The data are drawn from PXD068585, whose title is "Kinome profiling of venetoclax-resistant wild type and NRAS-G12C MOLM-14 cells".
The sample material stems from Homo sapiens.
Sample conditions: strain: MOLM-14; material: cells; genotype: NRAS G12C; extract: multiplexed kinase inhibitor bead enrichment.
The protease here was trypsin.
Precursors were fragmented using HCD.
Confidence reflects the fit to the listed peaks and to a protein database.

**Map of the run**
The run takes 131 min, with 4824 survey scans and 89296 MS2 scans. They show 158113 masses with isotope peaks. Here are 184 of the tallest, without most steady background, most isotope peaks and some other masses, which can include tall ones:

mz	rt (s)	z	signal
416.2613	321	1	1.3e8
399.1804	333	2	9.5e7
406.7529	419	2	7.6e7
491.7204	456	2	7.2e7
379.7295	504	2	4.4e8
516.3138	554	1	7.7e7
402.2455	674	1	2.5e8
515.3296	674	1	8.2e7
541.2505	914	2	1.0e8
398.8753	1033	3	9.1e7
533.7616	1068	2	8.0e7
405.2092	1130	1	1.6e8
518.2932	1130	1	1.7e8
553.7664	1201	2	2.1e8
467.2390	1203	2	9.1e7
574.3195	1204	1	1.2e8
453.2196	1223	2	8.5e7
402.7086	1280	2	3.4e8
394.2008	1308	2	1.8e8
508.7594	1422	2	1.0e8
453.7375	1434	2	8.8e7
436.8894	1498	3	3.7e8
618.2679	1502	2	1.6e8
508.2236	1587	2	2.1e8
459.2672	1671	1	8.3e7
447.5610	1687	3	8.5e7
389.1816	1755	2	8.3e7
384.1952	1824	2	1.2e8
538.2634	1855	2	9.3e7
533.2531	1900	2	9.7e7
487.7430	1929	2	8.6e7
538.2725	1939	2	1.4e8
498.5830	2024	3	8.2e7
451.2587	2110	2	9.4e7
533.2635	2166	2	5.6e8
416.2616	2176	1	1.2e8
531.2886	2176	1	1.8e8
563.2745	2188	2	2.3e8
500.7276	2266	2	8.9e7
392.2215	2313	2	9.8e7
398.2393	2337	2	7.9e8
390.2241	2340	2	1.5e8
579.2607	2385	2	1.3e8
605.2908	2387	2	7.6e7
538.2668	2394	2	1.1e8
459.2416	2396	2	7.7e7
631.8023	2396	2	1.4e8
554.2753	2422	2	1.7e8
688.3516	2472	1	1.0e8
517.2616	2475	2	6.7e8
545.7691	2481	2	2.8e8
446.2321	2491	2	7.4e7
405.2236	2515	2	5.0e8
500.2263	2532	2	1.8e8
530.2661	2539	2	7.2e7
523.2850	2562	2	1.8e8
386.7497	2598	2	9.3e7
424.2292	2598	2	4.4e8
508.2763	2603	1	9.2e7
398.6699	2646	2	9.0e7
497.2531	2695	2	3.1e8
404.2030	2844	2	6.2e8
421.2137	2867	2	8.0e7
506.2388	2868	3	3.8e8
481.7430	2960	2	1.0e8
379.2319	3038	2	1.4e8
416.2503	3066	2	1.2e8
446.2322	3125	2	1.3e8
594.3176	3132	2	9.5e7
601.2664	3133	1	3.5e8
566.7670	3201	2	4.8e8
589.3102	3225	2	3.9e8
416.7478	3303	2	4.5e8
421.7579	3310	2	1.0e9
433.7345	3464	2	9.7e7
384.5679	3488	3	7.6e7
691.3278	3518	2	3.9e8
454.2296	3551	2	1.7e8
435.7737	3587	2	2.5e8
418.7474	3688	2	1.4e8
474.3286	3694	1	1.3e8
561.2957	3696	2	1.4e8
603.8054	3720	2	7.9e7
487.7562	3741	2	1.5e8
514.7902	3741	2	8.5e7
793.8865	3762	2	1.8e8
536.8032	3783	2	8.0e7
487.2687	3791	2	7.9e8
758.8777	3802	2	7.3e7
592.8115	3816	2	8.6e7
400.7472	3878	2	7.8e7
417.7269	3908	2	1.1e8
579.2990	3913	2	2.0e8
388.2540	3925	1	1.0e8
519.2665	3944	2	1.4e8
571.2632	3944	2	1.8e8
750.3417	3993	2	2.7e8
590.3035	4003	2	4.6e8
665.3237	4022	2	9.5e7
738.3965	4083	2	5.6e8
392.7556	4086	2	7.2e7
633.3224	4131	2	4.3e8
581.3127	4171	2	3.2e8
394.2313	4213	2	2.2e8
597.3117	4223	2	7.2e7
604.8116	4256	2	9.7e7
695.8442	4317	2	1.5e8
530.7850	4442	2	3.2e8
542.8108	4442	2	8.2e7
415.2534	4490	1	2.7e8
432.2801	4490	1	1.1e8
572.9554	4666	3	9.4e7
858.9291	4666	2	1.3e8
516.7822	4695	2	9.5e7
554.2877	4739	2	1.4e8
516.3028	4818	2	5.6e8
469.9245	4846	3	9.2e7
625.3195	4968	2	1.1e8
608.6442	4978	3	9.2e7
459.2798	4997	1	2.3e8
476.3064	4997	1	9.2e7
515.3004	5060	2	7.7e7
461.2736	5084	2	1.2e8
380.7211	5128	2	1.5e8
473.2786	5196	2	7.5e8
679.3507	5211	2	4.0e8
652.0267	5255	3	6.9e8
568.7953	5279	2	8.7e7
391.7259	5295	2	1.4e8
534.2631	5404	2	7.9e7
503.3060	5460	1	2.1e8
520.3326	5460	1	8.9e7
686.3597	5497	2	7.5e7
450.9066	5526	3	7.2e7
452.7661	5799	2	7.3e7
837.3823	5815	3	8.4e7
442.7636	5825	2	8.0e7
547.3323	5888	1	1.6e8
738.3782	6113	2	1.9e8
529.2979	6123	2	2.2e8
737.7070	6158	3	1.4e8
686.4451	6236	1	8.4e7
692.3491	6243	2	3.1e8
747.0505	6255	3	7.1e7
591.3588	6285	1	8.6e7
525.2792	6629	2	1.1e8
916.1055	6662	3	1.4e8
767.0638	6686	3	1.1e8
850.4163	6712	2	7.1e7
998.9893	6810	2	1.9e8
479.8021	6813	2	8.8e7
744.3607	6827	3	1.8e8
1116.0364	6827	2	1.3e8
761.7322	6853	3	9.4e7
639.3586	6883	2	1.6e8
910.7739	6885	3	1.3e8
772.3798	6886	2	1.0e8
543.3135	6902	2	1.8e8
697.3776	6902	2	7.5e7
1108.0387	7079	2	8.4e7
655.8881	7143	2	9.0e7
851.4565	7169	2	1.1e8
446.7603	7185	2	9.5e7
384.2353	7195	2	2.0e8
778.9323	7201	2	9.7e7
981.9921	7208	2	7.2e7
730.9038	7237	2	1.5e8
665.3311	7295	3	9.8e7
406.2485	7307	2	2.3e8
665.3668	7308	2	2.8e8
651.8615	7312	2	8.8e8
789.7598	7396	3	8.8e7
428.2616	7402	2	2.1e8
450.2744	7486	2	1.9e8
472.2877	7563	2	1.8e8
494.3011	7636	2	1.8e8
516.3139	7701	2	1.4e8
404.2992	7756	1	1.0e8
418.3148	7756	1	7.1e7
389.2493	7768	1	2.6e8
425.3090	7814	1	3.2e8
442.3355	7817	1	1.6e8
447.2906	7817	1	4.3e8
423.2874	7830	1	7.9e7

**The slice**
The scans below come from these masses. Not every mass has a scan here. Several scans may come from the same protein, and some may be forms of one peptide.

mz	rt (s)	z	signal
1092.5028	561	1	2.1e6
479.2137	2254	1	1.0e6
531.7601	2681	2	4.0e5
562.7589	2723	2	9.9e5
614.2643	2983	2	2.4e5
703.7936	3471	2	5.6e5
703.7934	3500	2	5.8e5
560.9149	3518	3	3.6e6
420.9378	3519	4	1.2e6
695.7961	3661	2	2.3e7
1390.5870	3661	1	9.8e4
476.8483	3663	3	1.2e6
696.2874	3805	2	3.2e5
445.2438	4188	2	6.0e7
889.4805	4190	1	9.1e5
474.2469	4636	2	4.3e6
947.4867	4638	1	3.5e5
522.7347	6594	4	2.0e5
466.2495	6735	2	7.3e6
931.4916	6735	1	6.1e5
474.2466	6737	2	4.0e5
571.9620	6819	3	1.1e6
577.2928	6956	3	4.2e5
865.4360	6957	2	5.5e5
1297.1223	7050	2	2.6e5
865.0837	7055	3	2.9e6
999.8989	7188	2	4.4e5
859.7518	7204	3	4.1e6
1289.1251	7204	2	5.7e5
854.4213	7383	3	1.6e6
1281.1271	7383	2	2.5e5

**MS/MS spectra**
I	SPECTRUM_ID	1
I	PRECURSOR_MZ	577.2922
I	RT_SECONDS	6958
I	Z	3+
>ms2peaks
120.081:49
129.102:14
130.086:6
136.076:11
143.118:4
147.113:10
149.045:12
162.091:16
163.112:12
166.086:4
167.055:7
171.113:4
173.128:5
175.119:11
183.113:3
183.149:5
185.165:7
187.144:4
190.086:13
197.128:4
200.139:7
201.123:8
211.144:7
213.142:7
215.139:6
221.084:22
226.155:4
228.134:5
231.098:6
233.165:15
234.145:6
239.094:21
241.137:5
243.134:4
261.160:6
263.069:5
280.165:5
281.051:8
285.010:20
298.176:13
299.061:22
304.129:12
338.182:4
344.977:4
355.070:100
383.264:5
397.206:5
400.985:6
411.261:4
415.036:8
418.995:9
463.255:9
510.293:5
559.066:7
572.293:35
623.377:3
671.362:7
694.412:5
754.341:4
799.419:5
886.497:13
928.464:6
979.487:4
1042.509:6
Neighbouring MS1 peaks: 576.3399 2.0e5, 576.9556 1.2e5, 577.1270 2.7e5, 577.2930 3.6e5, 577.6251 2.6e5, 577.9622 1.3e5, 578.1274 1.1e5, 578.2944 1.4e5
Matches:
#1 (+42.01)-FNLTGLNEQVPHYR (strong)
Source protein: Casein kinase II subunit beta (CSNK2B, P67870)
What each peak is: 120.081 immonium F; 136.076 immonium Y; 162.091 a1; 175.119 y1; 190.086 b1; 304.129 b2; 338.182 y2; 572.293 y4; 671.362 y5; 799.419 y6; 928.464 y7; 1042.509 y8

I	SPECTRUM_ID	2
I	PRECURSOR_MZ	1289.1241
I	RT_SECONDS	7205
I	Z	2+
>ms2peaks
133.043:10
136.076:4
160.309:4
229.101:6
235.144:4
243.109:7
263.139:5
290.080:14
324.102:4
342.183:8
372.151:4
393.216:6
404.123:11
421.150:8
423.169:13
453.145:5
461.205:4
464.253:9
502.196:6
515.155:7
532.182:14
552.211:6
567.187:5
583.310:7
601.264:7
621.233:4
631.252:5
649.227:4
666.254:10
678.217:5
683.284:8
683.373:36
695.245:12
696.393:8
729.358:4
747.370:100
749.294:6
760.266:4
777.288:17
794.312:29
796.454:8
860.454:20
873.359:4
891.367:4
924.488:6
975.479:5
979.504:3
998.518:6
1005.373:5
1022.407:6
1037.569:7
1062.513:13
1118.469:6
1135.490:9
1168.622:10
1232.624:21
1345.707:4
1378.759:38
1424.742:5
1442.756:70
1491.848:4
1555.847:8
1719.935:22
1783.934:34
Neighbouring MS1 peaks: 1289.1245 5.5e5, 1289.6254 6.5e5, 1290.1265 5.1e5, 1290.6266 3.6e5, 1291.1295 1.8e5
Matches:
#1 VYC(+57.02)ENQPMLPIGLSDIPGEAM(+15.99)VK (very strong)
Source protein: Casein kinase II subunit beta (CSNK2B, P67870)
What each peak is: 133.043 immonium C(cam); 136.076 immonium Y; 229.101 internal-PM; 235.144 a2; 243.109 internal-NQ; 263.139 b2; 290.080 internal-C(+57.02)E; 324.102 internal-YC(+57.02); 342.183 internal-PML; 372.151 internal-ENQ; 393.216 y3; 404.123 internal-C(+57.02)EN; 423.169 b3; 453.145 internal-YC(+57.02)E; 464.253 y4; 502.196 internal-PGEAM(+15.99); 532.182 internal-C(+57.02)ENQ; 552.211 b4; 567.187 internal-YC(+57.02)EN; 583.310 internal-PIGLSD; 601.264 internal-PGEAM(+15.99)V; 649.227 b5-NH3; 666.254 b5; 683.373 y7-CH4SO; 729.358 y7-H2O; 747.370 y7; 777.288 b6-NH3; 794.312 b6; 796.454 y8-CH4SO; 860.454 y8; 873.359 b7-H2O; 891.367 b7; 975.479 y9; 998.518 y10-CH4SO; 1005.373 b8-NH3; 1022.407 b8; 1062.513 y10; 1118.469 b9-NH3; 1135.490 b9; 1168.622 y12-CH4SO; 1232.624 y12; 1345.707 y13; 1378.759 y14-CH4SO; 1424.742 y14-H2O; 1442.756 y14; 1491.848 y15-CH4SO; 1555.847 y15; 1719.935 y17-CH4SO; 1783.934 y17

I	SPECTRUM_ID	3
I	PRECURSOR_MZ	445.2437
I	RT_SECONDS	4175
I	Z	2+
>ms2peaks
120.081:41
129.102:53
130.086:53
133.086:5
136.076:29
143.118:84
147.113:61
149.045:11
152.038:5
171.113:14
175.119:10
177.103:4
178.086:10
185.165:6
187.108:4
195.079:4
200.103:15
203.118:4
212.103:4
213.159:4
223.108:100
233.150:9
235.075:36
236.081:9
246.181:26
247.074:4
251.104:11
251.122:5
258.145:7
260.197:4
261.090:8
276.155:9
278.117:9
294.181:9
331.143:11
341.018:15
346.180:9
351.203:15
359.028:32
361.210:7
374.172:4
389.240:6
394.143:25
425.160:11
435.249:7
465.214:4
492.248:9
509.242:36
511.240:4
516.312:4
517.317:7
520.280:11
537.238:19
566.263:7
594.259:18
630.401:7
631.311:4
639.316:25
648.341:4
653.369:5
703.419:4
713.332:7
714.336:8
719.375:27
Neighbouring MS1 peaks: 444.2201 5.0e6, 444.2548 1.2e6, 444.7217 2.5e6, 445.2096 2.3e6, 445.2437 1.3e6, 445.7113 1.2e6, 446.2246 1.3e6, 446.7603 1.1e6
Matches:
#1 GIAQMLEK (very strong)
Source protein: Casein kinase II subunit beta (CSNK2B, P67870)
What each peak is: 129.102 y1-H2O; 130.086 y1-NH3; 143.118 a2; 147.113 y1; 171.113 b2; 258.145 y2-H2O; 276.155 y2; 331.143 internal-AQM; 374.172 internal-MLE; 389.240 y3; 520.280 y4; 631.311 y5-NH3; 648.341 y5; 719.375 y6

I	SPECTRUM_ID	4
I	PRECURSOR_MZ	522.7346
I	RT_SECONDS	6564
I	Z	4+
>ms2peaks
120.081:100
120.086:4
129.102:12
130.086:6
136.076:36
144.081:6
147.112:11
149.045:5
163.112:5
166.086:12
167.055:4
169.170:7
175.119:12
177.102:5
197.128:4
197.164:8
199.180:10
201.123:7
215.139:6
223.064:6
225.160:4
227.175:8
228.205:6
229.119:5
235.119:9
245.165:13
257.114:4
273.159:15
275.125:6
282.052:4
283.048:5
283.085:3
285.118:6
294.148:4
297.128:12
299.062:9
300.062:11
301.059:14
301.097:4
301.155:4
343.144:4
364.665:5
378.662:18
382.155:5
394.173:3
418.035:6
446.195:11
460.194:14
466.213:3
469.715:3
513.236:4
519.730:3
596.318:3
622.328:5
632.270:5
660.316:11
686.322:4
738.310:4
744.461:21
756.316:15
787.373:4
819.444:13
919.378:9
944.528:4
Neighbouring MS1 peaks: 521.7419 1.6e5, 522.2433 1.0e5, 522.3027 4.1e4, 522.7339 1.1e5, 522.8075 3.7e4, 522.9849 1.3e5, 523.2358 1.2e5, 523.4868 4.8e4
Matches:
#1 HHHTDGAYFGTGFPHM(+15.99)LF (strong)
Source protein: Casein kinase II subunit beta (CSNK2B, P67870)
What each peak is: 120.081 immonium F; 136.076 immonium Y; 166.086 y1; 235.119 internal-PH; 257.114 b2-H2O; 275.125 b2; 343.144 b6++; 378.662 b7++; 382.155 internal-PHM(+15.99); 394.173 b3-H2O; 460.194 b8++; 513.236 b4; 596.318 y5-CH4SO; 632.270 b12-H2O++; 660.316 y5; 738.310 b7-H2O; 756.316 b7; 919.378 b8

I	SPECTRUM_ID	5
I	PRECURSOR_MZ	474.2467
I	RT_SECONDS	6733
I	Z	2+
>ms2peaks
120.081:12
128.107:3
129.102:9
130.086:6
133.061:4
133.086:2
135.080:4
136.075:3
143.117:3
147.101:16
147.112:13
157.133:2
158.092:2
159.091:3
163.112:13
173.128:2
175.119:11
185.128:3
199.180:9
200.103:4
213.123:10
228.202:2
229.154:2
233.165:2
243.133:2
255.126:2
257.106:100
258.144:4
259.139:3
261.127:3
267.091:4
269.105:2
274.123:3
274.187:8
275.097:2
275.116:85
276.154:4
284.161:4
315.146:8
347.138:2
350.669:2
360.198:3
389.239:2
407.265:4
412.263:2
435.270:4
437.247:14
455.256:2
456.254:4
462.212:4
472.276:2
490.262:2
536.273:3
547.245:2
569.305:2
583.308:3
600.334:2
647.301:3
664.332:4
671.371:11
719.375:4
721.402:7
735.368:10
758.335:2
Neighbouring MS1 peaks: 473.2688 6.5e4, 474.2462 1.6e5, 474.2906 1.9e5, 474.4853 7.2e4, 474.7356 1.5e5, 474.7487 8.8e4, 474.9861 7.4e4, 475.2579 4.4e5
Matches:
#1 (+42.01)-GIAQM(+15.99)LEK (weak)
Source protein: Casein kinase II subunit beta (CSNK2B, P67870), if the peptide is right
What each peak is: 129.102 y1-H2O; 130.086 y1-NH3; 147.112 y1; 185.128 a2; 213.123 b2; 258.144 y2-H2O; 276.154 y2; 284.161 b3; 389.239 y3; 472.276 y4-CH4SO; 536.273 y4; 600.334 y5-CH4SO; 647.301 y5-NH3; 664.332 y5; 671.371 y6-CH4SO; 735.368 y6

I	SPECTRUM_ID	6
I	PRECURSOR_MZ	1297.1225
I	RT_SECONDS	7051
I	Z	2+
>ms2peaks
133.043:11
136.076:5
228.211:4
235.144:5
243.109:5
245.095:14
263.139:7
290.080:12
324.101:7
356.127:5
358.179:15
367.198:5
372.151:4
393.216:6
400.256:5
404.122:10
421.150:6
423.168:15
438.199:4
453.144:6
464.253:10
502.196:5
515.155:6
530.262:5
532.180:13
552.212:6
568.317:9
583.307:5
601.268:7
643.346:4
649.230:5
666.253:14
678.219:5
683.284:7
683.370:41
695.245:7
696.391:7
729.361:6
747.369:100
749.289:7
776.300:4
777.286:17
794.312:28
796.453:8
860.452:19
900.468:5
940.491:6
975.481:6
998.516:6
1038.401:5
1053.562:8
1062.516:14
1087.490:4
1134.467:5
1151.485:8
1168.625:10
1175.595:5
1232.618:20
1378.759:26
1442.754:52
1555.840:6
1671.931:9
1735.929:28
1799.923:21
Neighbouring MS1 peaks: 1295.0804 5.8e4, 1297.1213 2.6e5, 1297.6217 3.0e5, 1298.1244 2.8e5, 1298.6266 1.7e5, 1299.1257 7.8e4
Relative to scan 2, this peptide measures about 16.00 Da heavier. Recurring here: scan 2's y4, y7, y8, y9, y10, y12, y14 and y15. Shifted by that mass: that scan's b8 to 1038.401, b9 to 1151.485, y17 to 1799.923.
Matches:
#1 VYC(+57.02)ENQPM(+15.99)LPIGLSDIPGEAM(+15.99)VK (very strong)
Source protein: Casein kinase II subunit beta (CSNK2B, P67870)
What each peak is: 133.043 immonium C(cam); 136.076 immonium Y; 235.144 a2; 243.109 internal-NQ; 245.095 internal-PM(+15.99); 263.139 b2; 290.080 internal-C(+57.02)E; 324.101 internal-YC(+57.02); 358.179 internal-PM(+15.99)L; 372.151 internal-ENQ; 393.216 y3; 400.256 y4-CH4SO; 404.122 internal-C(+57.02)EN; 423.168 b3; 453.144 internal-YC(+57.02)E; 464.253 y4; 502.196 internal-PGEAM(+15.99); 532.180 internal-C(+57.02)ENQ; 552.212 b4; 568.317 internal-PM(+15.99)LPI; 583.307 internal-PIGLSD; 601.268 internal-PGEAM(+15.99)V; 649.230 b5-NH3; 666.253 b5; 683.370 y7-CH4SO; 729.361 y7-H2O; 747.369 y7; 776.300 b6-H2O; 777.286 b6-NH3; 794.312 b6; 796.453 y8-CH4SO; 860.452 y8; 900.468 y17++; 975.481 y9; 998.516 y10-CH4SO; 1038.401 b8; 1062.516 y10; 1087.490 b9-CH4SO; 1134.467 b9-NH3; 1151.485 b9; 1168.625 y12-CH4SO; 1175.595 y11; 1232.618 y12; 1378.759 y14-CH4SO; 1442.754 y14; 1555.840 y15; 1735.929 y17-CH4SO; 1799.923 y17

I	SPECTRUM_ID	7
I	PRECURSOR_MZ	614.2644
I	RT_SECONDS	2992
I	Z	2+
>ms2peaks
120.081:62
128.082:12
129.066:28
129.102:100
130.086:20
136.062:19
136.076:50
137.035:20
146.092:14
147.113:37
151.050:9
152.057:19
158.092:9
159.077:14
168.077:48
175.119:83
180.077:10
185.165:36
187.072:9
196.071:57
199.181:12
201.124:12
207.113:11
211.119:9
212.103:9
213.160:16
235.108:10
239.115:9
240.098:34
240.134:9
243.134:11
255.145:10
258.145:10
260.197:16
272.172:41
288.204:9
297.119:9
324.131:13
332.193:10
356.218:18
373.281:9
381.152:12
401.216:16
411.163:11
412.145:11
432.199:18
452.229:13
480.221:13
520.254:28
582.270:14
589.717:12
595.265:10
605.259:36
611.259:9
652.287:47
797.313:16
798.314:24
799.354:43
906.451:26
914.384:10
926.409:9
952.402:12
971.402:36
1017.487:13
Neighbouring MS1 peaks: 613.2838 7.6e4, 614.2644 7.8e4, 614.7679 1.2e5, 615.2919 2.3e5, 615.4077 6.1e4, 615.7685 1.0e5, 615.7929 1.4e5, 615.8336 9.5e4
Matches:
#1 QQGDFGYC(+57.02)PR (very strong)
Source protein: Casein kinase II subunit beta (CSNK2B, P67870)
What each peak is: 120.081 immonium F; 136.076 immonium Y; 158.092 y1-NH3; 175.119 y1; 239.115 b2-H2O; 240.098 b2-NH3; 255.145 y2-NH3; 272.172 y2; 297.119 b3-NH3; 411.163 b4-H2O; 412.145 b4-NH3; 432.199 y3; 595.265 y4; 605.259 parent-H2O++; 652.287 y5; 799.354 y6; 914.384 y7; 971.402 y8

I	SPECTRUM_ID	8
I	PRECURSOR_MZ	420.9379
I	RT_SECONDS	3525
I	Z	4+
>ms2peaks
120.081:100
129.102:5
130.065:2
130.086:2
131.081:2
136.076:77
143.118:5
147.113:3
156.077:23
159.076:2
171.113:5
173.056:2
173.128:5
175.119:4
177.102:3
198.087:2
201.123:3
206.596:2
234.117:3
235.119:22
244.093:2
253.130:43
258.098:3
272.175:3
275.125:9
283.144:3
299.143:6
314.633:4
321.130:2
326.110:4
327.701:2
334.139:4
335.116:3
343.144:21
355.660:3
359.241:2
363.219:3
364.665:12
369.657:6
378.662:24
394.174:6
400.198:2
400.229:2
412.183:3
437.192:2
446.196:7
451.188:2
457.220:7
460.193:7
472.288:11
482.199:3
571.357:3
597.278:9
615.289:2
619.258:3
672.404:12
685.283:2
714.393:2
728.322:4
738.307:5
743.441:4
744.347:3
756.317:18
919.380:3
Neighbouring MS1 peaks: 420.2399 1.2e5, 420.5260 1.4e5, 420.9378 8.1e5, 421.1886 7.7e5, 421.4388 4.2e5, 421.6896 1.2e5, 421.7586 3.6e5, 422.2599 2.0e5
Against scan 4, the neutral mass is about 407.19 Da lighter. The peaks in common include that scan's b2, b6++, b7, b7++, b8 and b8++. Shifted by that mass: scan 4's y5 to 253.130 (y2 here).
Matches:
#1 HHHTDGAYFGTGFPH (very strong)
Source protein: Casein kinase II subunit beta (CSNK2B, P67870)
What each peak is: 120.081 immonium F; 131.081 internal-GT-CO; 136.076 immonium Y; 156.077 y1; 159.076 internal-GT; 173.056 internal-DG; 206.596 b3++; 235.119 y2-H2O; 244.093 internal-DGA; 253.130 y2; 275.125 b2; 299.143 y6-H2O++; 314.633 b5++; 334.139 b6-H2O++; 343.144 b6++; 369.657 b7-H2O++; 378.662 b7++; 394.174 b3-H2O; 400.198 y3; 412.183 b3; 451.188 b8-H2O++; 457.220 y4; 460.193 b8++; 597.278 y6-H2O; 615.289 y6; 685.283 b6; 728.322 a7; 738.307 b7-H2O; 744.347 y7-H2O; 756.317 b7; 919.380 b8

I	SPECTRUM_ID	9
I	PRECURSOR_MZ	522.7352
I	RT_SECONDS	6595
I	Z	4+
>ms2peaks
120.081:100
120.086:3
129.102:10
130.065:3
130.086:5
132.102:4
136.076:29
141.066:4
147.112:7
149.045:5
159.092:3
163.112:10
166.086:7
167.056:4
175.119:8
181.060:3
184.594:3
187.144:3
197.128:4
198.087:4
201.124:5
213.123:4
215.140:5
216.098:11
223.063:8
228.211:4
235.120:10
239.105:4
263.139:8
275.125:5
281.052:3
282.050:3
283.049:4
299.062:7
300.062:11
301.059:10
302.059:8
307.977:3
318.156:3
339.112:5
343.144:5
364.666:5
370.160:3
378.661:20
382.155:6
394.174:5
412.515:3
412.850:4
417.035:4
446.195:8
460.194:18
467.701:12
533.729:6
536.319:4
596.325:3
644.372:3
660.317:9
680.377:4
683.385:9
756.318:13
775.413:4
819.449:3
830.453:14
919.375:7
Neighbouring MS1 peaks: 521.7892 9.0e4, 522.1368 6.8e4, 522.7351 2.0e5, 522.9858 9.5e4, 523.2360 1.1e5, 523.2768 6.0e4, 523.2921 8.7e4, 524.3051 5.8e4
Same precursor as scan 4. Shared peaks include scan 4's b2, b6++, b7, b7++, b8, b8++, y1 and y5.
Matches:
#1 HHHTDGAYFGTGFPHM(+15.99)LF (strong)
Source protein: Casein kinase II subunit beta (CSNK2B, P67870)
What each peak is: 120.081 immonium F; 136.076 immonium Y; 166.086 y1; 198.087 internal-GTG-H2O; 216.098 internal-GTG; 235.120 internal-PH; 275.125 b2; 343.144 b6++; 378.661 b7++; 382.155 internal-PHM(+15.99); 394.174 b3-H2O; 460.194 b8++; 533.729 b9++; 660.317 y5; 756.318 b7; 919.375 b8

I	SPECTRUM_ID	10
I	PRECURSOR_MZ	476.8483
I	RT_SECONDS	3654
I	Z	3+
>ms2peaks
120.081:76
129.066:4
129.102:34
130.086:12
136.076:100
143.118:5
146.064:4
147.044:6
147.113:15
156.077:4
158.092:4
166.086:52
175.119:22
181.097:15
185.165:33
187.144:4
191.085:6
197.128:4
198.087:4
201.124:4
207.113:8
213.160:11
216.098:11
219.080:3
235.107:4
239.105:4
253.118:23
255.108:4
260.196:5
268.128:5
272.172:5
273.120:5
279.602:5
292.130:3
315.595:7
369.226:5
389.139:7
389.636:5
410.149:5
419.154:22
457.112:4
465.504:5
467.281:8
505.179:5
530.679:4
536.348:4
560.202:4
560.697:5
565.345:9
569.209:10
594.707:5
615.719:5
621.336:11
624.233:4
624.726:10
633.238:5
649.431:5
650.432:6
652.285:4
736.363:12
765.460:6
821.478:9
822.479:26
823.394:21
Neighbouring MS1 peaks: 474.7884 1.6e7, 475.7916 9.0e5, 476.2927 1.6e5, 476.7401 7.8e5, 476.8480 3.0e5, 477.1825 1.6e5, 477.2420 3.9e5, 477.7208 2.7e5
Relative to scan 7, the neutral mass is about 201.01 Da heavier. The peaks in common include scan 7's y1, y2 and y5.
Matches:
#1 YQQGDFGYC(+57.02)PR plus a calcium ion in place of two protons (+37.947 Da), site not determined (weak)
Source protein: Casein kinase II subunit beta (CSNK2B, P67870), if the peptide is right
What each peak is: 120.081 immonium F; 136.076 immonium Y; 158.092 y1-NH3; 175.119 y1; 272.172 y2; 292.130 b2; 505.179 y8++; 560.202 y9-H2O++; 560.697 y9-NH3++; 569.209 y9++; 624.233 y10-H2O++; 624.726 y10-NH3++; 633.238 y10++; 652.285 y5

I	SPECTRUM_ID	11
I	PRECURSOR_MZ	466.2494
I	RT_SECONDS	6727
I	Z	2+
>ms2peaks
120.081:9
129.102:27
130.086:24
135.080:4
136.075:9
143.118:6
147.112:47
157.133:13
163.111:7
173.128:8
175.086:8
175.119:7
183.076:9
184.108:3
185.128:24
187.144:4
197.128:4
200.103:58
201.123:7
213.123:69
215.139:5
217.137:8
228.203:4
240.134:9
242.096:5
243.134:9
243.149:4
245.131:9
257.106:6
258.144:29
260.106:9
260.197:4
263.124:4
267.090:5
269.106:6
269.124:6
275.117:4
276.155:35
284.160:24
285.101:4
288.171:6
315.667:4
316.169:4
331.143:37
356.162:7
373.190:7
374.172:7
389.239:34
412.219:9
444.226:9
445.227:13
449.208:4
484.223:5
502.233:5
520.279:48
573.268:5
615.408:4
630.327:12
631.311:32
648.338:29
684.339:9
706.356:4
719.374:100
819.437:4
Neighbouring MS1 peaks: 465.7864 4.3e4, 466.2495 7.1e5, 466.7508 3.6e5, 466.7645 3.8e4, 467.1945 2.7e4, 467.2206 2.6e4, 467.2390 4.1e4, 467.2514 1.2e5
Compared with scan 3, this peptide measures about 42.01 Da heavier. Recurring here: scan 3's y1, y2, y3, y4, y5 and y6. Moved by the same mass: that scan's b2 to 213.123.
Matches:
#1 (+42.01)-GIAQMLEK (strong)
Source protein: Casein kinase II subunit beta (CSNK2B, P67870)
What each peak is: 129.102 y1-H2O; 130.086 y1-NH3; 147.112 y1; 185.128 a2; 200.103 internal-AQ; 213.123 b2; 215.139 internal-LE-CO; 217.137 internal-ML-CO; 243.134 internal-LE; 245.131 internal-ML; 258.144 y2-H2O; 260.106 internal-QM; 276.155 y2; 284.160 b3; 315.667 y5-H2O++; 331.143 internal-AQM; 356.162 internal-MLE-H2O; 373.190 internal-QML; 374.172 internal-MLE; 389.239 y3; 412.219 b4; 444.226 internal-IAQM; 502.233 internal-QMLE; 520.279 y4; 630.327 y5-H2O; 631.311 y5-NH3; 648.338 y5; 719.374 y6

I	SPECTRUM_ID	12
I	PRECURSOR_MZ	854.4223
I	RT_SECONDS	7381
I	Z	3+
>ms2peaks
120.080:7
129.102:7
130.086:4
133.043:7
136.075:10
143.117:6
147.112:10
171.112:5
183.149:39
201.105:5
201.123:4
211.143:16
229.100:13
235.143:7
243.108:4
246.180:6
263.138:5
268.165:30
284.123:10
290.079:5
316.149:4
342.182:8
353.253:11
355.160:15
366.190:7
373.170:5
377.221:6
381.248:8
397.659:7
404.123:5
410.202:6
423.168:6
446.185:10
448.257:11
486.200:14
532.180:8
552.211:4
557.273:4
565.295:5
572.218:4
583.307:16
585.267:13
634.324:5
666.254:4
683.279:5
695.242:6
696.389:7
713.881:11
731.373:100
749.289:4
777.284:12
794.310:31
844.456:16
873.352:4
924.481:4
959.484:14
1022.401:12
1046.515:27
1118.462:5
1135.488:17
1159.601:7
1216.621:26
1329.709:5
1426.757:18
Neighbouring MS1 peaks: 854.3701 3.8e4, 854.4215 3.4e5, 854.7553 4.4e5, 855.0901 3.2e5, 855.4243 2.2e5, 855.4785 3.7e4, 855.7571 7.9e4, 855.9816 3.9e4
Compared with scan 2, this peptide measures about 15.99 Da lighter. Recurring here: that scan's b2, b3, b4, b5, b6, b8 and b9. Shifted by that mass: scan 2's y3 to 377.221, y4 to 448.257, y7 to 731.373, y8 to 844.456, y9 to 959.484.
Matches:
#1 VYC(+57.02)ENQPMLPIGLSDIPGEAMVK (very strong)
Source protein: Casein kinase II subunit beta (CSNK2B, P67870)
What each peak is: 129.102 y1-H2O; 130.086 y1-NH3; 133.043 immonium C(cam); 136.075 immonium Y; 143.117 internal-IG-CO; 147.112 y1; 171.112 internal-IG; 183.149 internal-LP-CO; 201.105 internal-PM-CO; 201.123 internal-LS; 211.143 internal-LP; 229.100 internal-PM; 235.143 a2; 243.108 internal-NQ; 246.180 y2; 263.138 b2; 268.165 internal-PIG; 284.123 internal-PGE; 290.079 internal-C(+57.02)E; 316.149 internal-LSD; 342.182 internal-PML; 355.160 internal-PGEA; 366.190 y7++; 373.170 internal-GLSD; 377.221 y3; 381.248 internal-LPIG; 404.123 internal-C(+57.02)EN; 423.168 b3; 448.257 y4; 486.200 internal-PGEAM; 532.180 internal-C(+57.02)ENQ; 552.211 b4; 583.307 internal-PIGLSD; 585.267 internal-PGEAMV; 634.324 y6; 666.254 b5; 713.881 y14++; 731.373 y7; 777.284 b6-NH3; 794.310 b6; 844.456 y8; 873.352 b7-H2O; 959.484 y9; 1022.401 b8; 1046.515 y10; 1118.462 b9-NH3; 1135.488 b9; 1159.601 y11; 1216.621 y12; 1329.709 y13; 1426.757 y14

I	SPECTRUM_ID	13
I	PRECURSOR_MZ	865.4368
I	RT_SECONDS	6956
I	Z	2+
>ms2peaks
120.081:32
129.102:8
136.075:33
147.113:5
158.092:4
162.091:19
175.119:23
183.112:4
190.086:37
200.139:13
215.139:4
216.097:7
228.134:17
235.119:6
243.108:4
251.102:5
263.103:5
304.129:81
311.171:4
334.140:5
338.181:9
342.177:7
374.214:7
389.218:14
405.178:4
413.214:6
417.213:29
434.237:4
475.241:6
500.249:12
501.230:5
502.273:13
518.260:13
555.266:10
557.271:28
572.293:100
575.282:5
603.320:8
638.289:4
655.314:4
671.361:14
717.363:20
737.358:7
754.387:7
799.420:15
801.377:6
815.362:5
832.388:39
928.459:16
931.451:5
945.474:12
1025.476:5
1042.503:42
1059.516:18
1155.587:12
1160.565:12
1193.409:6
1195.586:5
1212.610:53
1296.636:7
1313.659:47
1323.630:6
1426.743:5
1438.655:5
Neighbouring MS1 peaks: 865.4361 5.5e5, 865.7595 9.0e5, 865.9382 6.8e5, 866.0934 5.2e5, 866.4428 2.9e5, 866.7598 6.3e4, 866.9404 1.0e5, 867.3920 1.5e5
Same neutral mass as scan 1, in a different charge state and at about the same time. Recurring here: scan 1's b2, y1, y2, y4, y5, y6, y7 and y8.
Matches:
#1 (+42.01)-FNLTGLNEQVPHYR (strong)
Source protein: Casein kinase II subunit beta (CSNK2B, P67870)
What each peak is: 120.081 immonium F; 136.075 immonium Y; 158.092 y1-NH3; 162.091 a1; 175.119 y1; 190.086 b1; 200.139 internal-NL-CO; 215.139 internal-LT; 228.134 internal-NL; 235.119 internal-PH; 304.129 b2; 338.181 y2; 389.218 a3; 417.213 b3; 475.241 y3; 500.249 b4-H2O; 501.230 b4-NH3; 518.260 b4; 555.266 y4-NH3; 557.271 b5-H2O; 572.293 y4; 575.282 b5; 671.361 y5; 799.420 y6; 928.459 y7; 931.451 b8; 1025.476 y8-NH3; 1042.503 y8; 1059.516 b9; 1155.587 y9; 1195.586 y10-NH3; 1212.610 y10; 1296.636 y11-NH3; 1313.659 y11; 1426.743 y12

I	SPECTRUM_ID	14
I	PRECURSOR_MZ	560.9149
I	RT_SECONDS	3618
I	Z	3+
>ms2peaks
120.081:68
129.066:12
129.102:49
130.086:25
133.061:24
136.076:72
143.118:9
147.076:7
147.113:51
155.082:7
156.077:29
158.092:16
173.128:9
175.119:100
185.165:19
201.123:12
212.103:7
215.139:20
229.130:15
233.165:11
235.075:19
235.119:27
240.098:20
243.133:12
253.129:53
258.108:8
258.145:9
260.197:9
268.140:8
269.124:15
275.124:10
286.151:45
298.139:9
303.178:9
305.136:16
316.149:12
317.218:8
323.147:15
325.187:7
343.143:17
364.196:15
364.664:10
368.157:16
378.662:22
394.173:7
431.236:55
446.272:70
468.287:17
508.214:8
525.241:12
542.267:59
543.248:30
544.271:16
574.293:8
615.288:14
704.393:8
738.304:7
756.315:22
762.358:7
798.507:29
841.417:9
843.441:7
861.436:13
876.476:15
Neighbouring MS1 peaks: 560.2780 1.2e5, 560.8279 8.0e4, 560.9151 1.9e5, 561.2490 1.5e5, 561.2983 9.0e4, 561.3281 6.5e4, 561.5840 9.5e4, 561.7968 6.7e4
The same neutral mass as scan 8, in a different charge state, but 2 min later. Recurring here: that scan's b2, b6++, b7, b7++, y1, y2 and y6.
Matches:
#1 HHHTDGAYFGTGFPH (very strong)
Source protein: Casein kinase II subunit beta (CSNK2B, P67870)
What each peak is: 120.081 immonium F; 136.076 immonium Y; 156.077 y1; 235.119 y2-H2O; 253.129 y2; 275.124 b2; 343.143 b6++; 378.662 b7++; 394.173 b3-H2O; 615.288 y6; 738.304 b7-H2O; 756.315 b7; 762.358 y7

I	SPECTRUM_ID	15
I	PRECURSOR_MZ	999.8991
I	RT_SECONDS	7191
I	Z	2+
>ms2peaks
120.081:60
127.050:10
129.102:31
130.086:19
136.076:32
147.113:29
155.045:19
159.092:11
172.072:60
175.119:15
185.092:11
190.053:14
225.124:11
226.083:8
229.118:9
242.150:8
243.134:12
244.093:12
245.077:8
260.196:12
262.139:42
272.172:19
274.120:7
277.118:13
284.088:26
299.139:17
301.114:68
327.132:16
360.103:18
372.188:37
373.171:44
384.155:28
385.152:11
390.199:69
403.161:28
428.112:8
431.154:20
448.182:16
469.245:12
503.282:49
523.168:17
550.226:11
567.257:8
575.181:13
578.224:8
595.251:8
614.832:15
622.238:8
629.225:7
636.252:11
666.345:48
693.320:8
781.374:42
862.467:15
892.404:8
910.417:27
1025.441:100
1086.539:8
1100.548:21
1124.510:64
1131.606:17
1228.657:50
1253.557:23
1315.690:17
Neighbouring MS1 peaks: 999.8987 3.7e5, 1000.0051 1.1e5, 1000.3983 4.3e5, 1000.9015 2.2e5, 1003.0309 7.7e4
Matches:
#1 GNEFFC(+47.98)EVDEDYIQDK (strong)
Source protein: Casein kinase II subunit beta (CSNK2B, P67870)
What each peak is: 120.081 immonium F; 129.102 y1-H2O; 130.086 y1-NH3; 136.076 immonium Y; 147.113 y1; 155.045 b2-NH3; 172.072 b2; 226.083 internal-NE-H2O; 229.118 internal-EV; 242.150 internal-IQ; 244.093 internal-NE; 245.077 internal-DE; 262.139 y2; 277.118 internal-EF; 284.088 b3-NH3; 301.114 b3; 360.103 internal-DED; 372.188 y3-H2O; 373.171 y3-NH3; 390.199 y3; 428.112 internal-FC(+47.98)E; 431.154 b4-NH3; 448.182 b4; 503.282 y4; 523.168 internal-DEDY; 567.257 a5; 575.181 internal-EFFC(+47.98); 578.224 b5-NH3; 595.251 b5; 666.345 y5; 781.374 y6; 892.404 y7-H2O; 910.417 y7; 1025.441 y8; 1124.510 y9; 1253.557 y10

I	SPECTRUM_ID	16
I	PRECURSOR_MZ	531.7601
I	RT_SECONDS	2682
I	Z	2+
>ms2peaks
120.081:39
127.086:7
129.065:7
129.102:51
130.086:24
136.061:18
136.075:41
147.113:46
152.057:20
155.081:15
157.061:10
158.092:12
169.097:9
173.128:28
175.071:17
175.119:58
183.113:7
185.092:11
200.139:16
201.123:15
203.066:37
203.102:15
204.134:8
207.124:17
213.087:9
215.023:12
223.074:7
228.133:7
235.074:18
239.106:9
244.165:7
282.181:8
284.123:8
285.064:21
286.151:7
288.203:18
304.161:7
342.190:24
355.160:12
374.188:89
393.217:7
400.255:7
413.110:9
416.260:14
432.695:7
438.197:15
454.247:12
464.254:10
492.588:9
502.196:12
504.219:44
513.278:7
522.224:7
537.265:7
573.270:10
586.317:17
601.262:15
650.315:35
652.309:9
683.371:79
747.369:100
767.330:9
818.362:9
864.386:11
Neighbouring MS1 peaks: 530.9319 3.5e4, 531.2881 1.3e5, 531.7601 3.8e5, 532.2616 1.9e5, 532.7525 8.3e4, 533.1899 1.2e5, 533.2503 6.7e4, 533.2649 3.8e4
Against scan 2, the neutral mass is about 1514.73 Da lighter. The peaks in common include scan 2's y3, y4 and y7.
Matches:
#1 SDIPGEAM(+15.99)VK (very strong)
Source protein: Casein kinase II subunit beta (CSNK2B, P67870)
What each peak is: 129.102 y1-H2O; 130.086 y1-NH3; 147.113 y1; 175.071 a2; 203.066 b2; 284.123 internal-PGE; 342.190 y7-CH4SO++; 355.160 internal-PGEA; 374.188 y7++; 393.217 y3; 400.255 y4-CH4SO; 464.254 y4; 502.196 internal-PGEAM(+15.99); 586.317 y6-CH4SO; 601.262 internal-PGEAM(+15.99)V; 650.315 y6; 683.371 y7-CH4SO; 747.369 y7

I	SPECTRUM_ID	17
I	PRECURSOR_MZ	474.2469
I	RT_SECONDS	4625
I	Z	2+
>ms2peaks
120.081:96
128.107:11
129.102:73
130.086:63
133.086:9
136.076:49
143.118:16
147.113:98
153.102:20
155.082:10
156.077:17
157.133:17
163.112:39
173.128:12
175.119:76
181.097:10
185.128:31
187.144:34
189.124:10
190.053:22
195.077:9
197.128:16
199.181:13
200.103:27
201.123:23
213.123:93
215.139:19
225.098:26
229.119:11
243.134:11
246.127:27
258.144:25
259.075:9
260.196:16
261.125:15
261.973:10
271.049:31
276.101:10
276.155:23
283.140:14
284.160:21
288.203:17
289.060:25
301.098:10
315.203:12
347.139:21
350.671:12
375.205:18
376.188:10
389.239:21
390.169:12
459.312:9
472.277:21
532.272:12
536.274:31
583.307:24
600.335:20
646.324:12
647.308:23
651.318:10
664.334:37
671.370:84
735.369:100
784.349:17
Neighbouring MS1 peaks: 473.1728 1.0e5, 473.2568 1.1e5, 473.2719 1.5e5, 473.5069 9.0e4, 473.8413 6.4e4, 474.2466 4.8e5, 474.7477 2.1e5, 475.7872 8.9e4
Relative to scan 11, this peptide measures about 16.00 Da heavier. Recurring here: scan 11's b2, b3, y1, y2 and y3. Shifted by that mass: scan 11's y4 to 536.274, y5 to 664.334, y6 to 735.369.
Matches:
#1 (+42.01)-GIAQM(+15.99)LEK (strong)
Source protein: Casein kinase II subunit beta (CSNK2B, P67870)
What each peak is: 129.102 y1-H2O; 130.086 y1-NH3; 147.113 y1; 185.128 a2; 213.123 b2; 258.144 y2-H2O; 276.155 y2; 284.160 b3; 347.139 internal-AQM(+15.99); 389.239 y3; 390.169 internal-M(+15.99)LE; 472.277 y4-CH4SO; 536.274 y4; 600.335 y5-CH4SO; 646.324 y5-H2O; 647.308 y5-NH3; 664.334 y5; 671.370 y6-CH4SO; 735.369 y6; 784.349 b7-NH3

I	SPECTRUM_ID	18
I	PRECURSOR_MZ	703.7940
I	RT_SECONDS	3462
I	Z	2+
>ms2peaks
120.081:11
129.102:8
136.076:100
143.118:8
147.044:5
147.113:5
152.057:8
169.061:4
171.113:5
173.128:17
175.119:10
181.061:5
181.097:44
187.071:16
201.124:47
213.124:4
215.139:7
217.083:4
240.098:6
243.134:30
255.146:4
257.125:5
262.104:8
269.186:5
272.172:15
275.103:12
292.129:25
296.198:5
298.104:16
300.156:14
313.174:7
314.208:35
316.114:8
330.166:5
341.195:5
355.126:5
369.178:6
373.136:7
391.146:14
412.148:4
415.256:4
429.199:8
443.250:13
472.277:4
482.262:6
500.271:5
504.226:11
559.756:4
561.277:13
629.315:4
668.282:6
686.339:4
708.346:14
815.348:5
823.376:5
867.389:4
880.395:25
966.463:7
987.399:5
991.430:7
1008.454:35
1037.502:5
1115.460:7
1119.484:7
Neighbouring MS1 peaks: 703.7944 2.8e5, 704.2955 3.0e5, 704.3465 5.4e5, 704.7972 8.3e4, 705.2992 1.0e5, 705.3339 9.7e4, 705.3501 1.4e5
Matches: unassigned

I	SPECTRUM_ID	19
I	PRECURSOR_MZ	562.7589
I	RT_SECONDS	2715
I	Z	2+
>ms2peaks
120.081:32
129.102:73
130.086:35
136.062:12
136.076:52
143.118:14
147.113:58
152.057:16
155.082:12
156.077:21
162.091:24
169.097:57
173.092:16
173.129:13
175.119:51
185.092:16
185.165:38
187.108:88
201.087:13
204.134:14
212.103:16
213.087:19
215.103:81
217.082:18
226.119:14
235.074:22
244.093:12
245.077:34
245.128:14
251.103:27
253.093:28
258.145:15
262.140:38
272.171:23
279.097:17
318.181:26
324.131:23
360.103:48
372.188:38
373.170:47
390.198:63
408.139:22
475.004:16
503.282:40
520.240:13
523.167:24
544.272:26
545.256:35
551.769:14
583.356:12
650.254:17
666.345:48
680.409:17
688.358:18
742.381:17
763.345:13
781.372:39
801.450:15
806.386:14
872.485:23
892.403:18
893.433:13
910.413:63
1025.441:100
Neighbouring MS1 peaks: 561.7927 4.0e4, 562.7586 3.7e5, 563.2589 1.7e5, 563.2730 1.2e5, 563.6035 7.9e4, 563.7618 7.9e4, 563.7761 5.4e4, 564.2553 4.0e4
Compared with scan 15, the neutral mass is about 874.28 Da lighter. Shared peaks include that scan's y1, y2, y3, y4, y5, y6, y7 and y8.
Matches:
#1 VDEDYIQDK (very strong)
Source protein: Casein kinase II subunit beta (CSNK2B, P67870)
What each peak is: 129.102 y1-H2O; 130.086 y1-NH3; 136.076 immonium Y; 147.113 y1; 187.108 a2; 215.103 b2; 217.082 internal-DE-CO; 244.093 internal-QD; 245.077 internal-DE; 251.103 internal-DY-CO; 262.140 y2; 279.097 internal-DY; 360.103 internal-DED; 372.188 y3-H2O; 373.170 y3-NH3; 390.198 y3; 408.139 internal-EDY; 503.282 y4; 520.240 internal-DYIQ; 523.167 internal-DEDY; 666.345 y5; 781.372 y6; 892.403 y7-H2O; 910.413 y7; 1025.441 y8

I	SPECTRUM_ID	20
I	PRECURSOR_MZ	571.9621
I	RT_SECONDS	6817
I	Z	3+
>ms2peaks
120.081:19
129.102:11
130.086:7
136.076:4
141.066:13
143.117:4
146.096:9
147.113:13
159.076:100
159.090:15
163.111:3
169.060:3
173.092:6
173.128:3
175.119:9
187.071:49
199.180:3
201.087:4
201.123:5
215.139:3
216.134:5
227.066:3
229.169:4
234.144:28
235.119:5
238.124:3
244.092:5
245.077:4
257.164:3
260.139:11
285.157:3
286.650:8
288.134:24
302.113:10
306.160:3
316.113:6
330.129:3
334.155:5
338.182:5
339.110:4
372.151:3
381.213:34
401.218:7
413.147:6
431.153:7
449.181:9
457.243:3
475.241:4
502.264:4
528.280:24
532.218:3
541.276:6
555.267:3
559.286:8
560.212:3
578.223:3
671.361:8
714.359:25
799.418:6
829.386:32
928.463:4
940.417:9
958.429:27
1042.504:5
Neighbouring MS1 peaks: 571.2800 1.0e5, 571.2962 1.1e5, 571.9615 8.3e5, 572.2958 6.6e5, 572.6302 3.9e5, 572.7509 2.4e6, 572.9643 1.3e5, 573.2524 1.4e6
Compared with scan 1, this peptide measures about 15.99 Da lighter. The peaks in common include scan 1's y1, y2, y5, y6, y7 and y8. Moved by the same mass: scan 1's b2 to 288.134.
Matches:
#1 (+26.02)-FNLTGLNEQVPHYR (strong)
Source protein: Casein kinase II subunit beta (CSNK2B, P67870)
What each peak is: 120.081 immonium F; 136.076 immonium Y; 146.096 a1; 175.119 y1; 238.124 y3++; 260.139 a2; 285.157 internal-GLN; 286.650 y4++; 288.134 b2; 338.182 y2; 372.151 internal-NEQ; 401.218 b3; 475.241 y3; 502.264 b4; 541.276 b5-H2O; 555.267 y4-NH3; 559.286 b5; 671.361 y5; 799.418 y6; 928.463 y7; 1042.504 y8

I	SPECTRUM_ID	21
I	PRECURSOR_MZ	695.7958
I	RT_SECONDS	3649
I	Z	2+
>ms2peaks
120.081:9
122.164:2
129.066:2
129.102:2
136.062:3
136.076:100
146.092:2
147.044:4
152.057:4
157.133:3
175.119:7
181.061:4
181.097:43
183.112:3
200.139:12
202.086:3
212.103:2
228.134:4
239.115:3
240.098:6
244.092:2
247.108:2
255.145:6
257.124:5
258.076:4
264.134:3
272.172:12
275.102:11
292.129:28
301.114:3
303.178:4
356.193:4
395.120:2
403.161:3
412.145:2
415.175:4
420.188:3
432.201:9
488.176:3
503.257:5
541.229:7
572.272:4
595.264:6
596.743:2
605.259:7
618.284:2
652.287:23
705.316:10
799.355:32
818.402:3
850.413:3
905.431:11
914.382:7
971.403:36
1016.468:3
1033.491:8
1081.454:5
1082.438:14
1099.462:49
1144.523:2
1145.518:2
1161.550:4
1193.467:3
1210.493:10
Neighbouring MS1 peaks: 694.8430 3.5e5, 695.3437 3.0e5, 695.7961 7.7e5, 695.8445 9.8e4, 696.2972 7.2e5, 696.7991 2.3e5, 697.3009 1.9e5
Compared with scan 7, the neutral mass is about 163.06 Da heavier. Shared peaks include that scan's y1, y2, y3, y4, y5, y6, y7 and y8.
Matches:
#1 YQQGDFGYC(+57.02)PR (very strong)
Source protein: Casein kinase II subunit beta (CSNK2B, P67870)
What each peak is: 120.081 immonium F; 136.076 immonium Y; 175.119 y1; 255.145 y2-NH3; 257.124 internal-QQ; 264.134 a2; 272.172 y2; 275.102 b2-NH3; 292.129 b2; 301.114 internal-QGD; 403.161 b3-NH3; 415.175 y3-NH3; 420.188 b3; 432.201 y3; 541.229 y9-H2O++; 595.264 y4; 605.259 y10-H2O++; 652.287 y5; 799.355 y6; 914.382 y7; 971.403 y8; 1081.454 y9-H2O; 1082.438 y9-NH3; 1099.462 y9; 1210.493 y10-NH3

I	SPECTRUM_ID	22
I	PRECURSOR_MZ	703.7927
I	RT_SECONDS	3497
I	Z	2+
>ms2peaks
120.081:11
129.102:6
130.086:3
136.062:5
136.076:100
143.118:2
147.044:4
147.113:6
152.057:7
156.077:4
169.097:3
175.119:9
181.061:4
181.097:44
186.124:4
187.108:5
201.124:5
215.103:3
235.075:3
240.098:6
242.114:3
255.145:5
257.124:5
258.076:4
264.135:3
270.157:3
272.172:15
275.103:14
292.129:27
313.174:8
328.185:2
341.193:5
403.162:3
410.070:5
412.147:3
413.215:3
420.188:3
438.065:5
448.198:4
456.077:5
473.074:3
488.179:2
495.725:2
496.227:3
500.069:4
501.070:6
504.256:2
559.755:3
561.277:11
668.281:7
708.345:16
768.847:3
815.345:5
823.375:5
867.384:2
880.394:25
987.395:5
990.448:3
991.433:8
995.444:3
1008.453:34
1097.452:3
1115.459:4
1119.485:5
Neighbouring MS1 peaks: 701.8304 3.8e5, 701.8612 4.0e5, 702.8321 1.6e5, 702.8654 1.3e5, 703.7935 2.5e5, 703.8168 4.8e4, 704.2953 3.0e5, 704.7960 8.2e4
Relative to scan 21, this peptide measures about 15.99 Da heavier. Recurring here: scan 21's b2, b3 and y1. Shifted by that mass: scan 21's y3 to 448.198, y5 to 668.281, y6 to 815.345, y8 to 987.395, y9 to 1115.459.
Matches:
#1 YQQGDFGYC(+57.02)P(+15.99)R (weak)
Source protein: Casein kinase II subunit beta (CSNK2B, P67870), if the peptide is right
What each peak is: 120.081 immonium F; 136.076 immonium Y; 175.119 y1; 264.135 a2; 270.157 y2-H2O; 275.103 b2-NH3; 292.129 b2; 403.162 b3-NH3; 420.188 b3; 448.198 y3; 668.281 y5; 815.345 y6; 987.395 y8; 1097.452 y9-H2O; 1115.459 y9

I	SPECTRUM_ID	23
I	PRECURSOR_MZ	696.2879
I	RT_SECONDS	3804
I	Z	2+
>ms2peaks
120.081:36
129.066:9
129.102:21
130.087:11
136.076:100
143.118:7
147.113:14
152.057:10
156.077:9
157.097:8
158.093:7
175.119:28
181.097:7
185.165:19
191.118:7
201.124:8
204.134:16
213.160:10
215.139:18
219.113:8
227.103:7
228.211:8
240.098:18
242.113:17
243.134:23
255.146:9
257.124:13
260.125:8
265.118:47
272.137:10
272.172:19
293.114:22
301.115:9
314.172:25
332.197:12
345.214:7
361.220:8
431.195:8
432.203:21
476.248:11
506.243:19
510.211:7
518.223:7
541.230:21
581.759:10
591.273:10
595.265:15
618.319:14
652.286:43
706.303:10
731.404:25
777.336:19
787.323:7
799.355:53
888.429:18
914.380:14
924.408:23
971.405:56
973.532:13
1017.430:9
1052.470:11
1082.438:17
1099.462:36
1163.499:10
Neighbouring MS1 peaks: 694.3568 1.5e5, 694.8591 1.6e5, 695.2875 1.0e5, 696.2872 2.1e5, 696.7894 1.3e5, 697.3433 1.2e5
Compared with scan 21, this peptide measures about 0.98 Da heavier. Shared peaks include scan 21's y2, y3, y4, y5, y6, y7, y8 and y9. Shifted by that mass: that scan's b2 to 293.114.
Matches:
#1 YQ(+0.98)QGDFGYC(+57.02)PR (very strong)
Source protein: Casein kinase II subunit beta (CSNK2B, P67870)
What each peak is: 120.081 immonium F; 136.076 immonium Y; 158.093 y1-NH3; 175.119 y1; 255.146 y2-NH3; 265.118 a2; 272.172 y2; 293.114 b2; 301.115 internal-QGD; 432.203 y3; 541.230 y9-H2O++; 595.265 y4; 652.286 y5; 799.355 y6; 914.380 y7; 971.405 y8; 1082.438 y9-NH3; 1099.462 y9

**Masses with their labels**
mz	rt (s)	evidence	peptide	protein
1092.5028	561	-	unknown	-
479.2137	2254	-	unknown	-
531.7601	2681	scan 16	SDIPGEAM(+15.99)VK	CSNK2B
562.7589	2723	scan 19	VDEDYIQDK	CSNK2B
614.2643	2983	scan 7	QQGDFGYC(+57.02)PR	CSNK2B
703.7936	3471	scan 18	unknown	-
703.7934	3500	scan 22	YQQGDFGYC(+57.02)P(+15.99)R (uncertain)	CSNK2B, if the peptide is right
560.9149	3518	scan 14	HHHTDGAYFGTGFPH	CSNK2B
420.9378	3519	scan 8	HHHTDGAYFGTGFPH	CSNK2B
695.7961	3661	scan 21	YQQGDFGYC(+57.02)PR	CSNK2B
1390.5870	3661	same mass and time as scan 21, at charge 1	YQQGDFGYC(+57.02)PR	CSNK2B
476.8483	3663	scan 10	YQQGDFGYC(+57.02)PR + a calcium ion in place of two protons (+37.947 Da) (site open) (uncertain)	CSNK2B, if the peptide is right
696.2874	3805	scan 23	YQ(+0.98)QGDFGYC(+57.02)PR	CSNK2B
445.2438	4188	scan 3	GIAQMLEK	CSNK2B
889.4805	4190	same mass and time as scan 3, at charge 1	GIAQMLEK	CSNK2B
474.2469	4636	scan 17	(+42.01)-GIAQM(+15.99)LEK	CSNK2B
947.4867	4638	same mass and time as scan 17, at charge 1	(+42.01)-GIAQM(+15.99)LEK	CSNK2B
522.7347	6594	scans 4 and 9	HHHTDGAYFGTGFPHM(+15.99)LF	CSNK2B
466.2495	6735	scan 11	(+42.01)-GIAQMLEK	CSNK2B
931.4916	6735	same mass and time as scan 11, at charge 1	(+42.01)-GIAQMLEK	CSNK2B
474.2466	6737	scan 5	(+42.01)-GIAQM(+15.99)LEK (only a guess)	CSNK2B, if the peptide is right
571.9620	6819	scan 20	(+26.02)-FNLTGLNEQVPHYR	CSNK2B
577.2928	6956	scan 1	(+42.01)-FNLTGLNEQVPHYR	CSNK2B
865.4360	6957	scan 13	(+42.01)-FNLTGLNEQVPHYR	CSNK2B
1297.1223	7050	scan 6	VYC(+57.02)ENQPM(+15.99)LPIGLSDIPGEAM(+15.99)VK	CSNK2B
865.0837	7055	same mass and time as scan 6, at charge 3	VYC(+57.02)ENQPM(+15.99)LPIGLSDIPGEAM(+15.99)VK	CSNK2B
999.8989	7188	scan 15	GNEFFC(+47.98)EVDEDYIQDK	CSNK2B
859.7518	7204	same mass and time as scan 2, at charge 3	VYC(+57.02)ENQPMLPIGLSDIPGEAM(+15.99)VK	CSNK2B
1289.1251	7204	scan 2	VYC(+57.02)ENQPMLPIGLSDIPGEAM(+15.99)VK	CSNK2B
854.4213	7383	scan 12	VYC(+57.02)ENQPMLPIGLSDIPGEAMVK	CSNK2B
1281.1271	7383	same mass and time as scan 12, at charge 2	VYC(+57.02)ENQPMLPIGLSDIPGEAMVK	CSNK2B

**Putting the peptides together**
- Scans 1, 2, 3, 4, 6, 7, 8, 9, 11, 12, 13, 14, 15, 16, 17, 19, 20, 21 and 23: 10 peptides of Casein kinase II subunit beta (CSNK2B, P67870). These scans cover residues 18-47, 93-134 and 151-168 of its 215 residues. Scans 5, 10 and 22 may belong here too.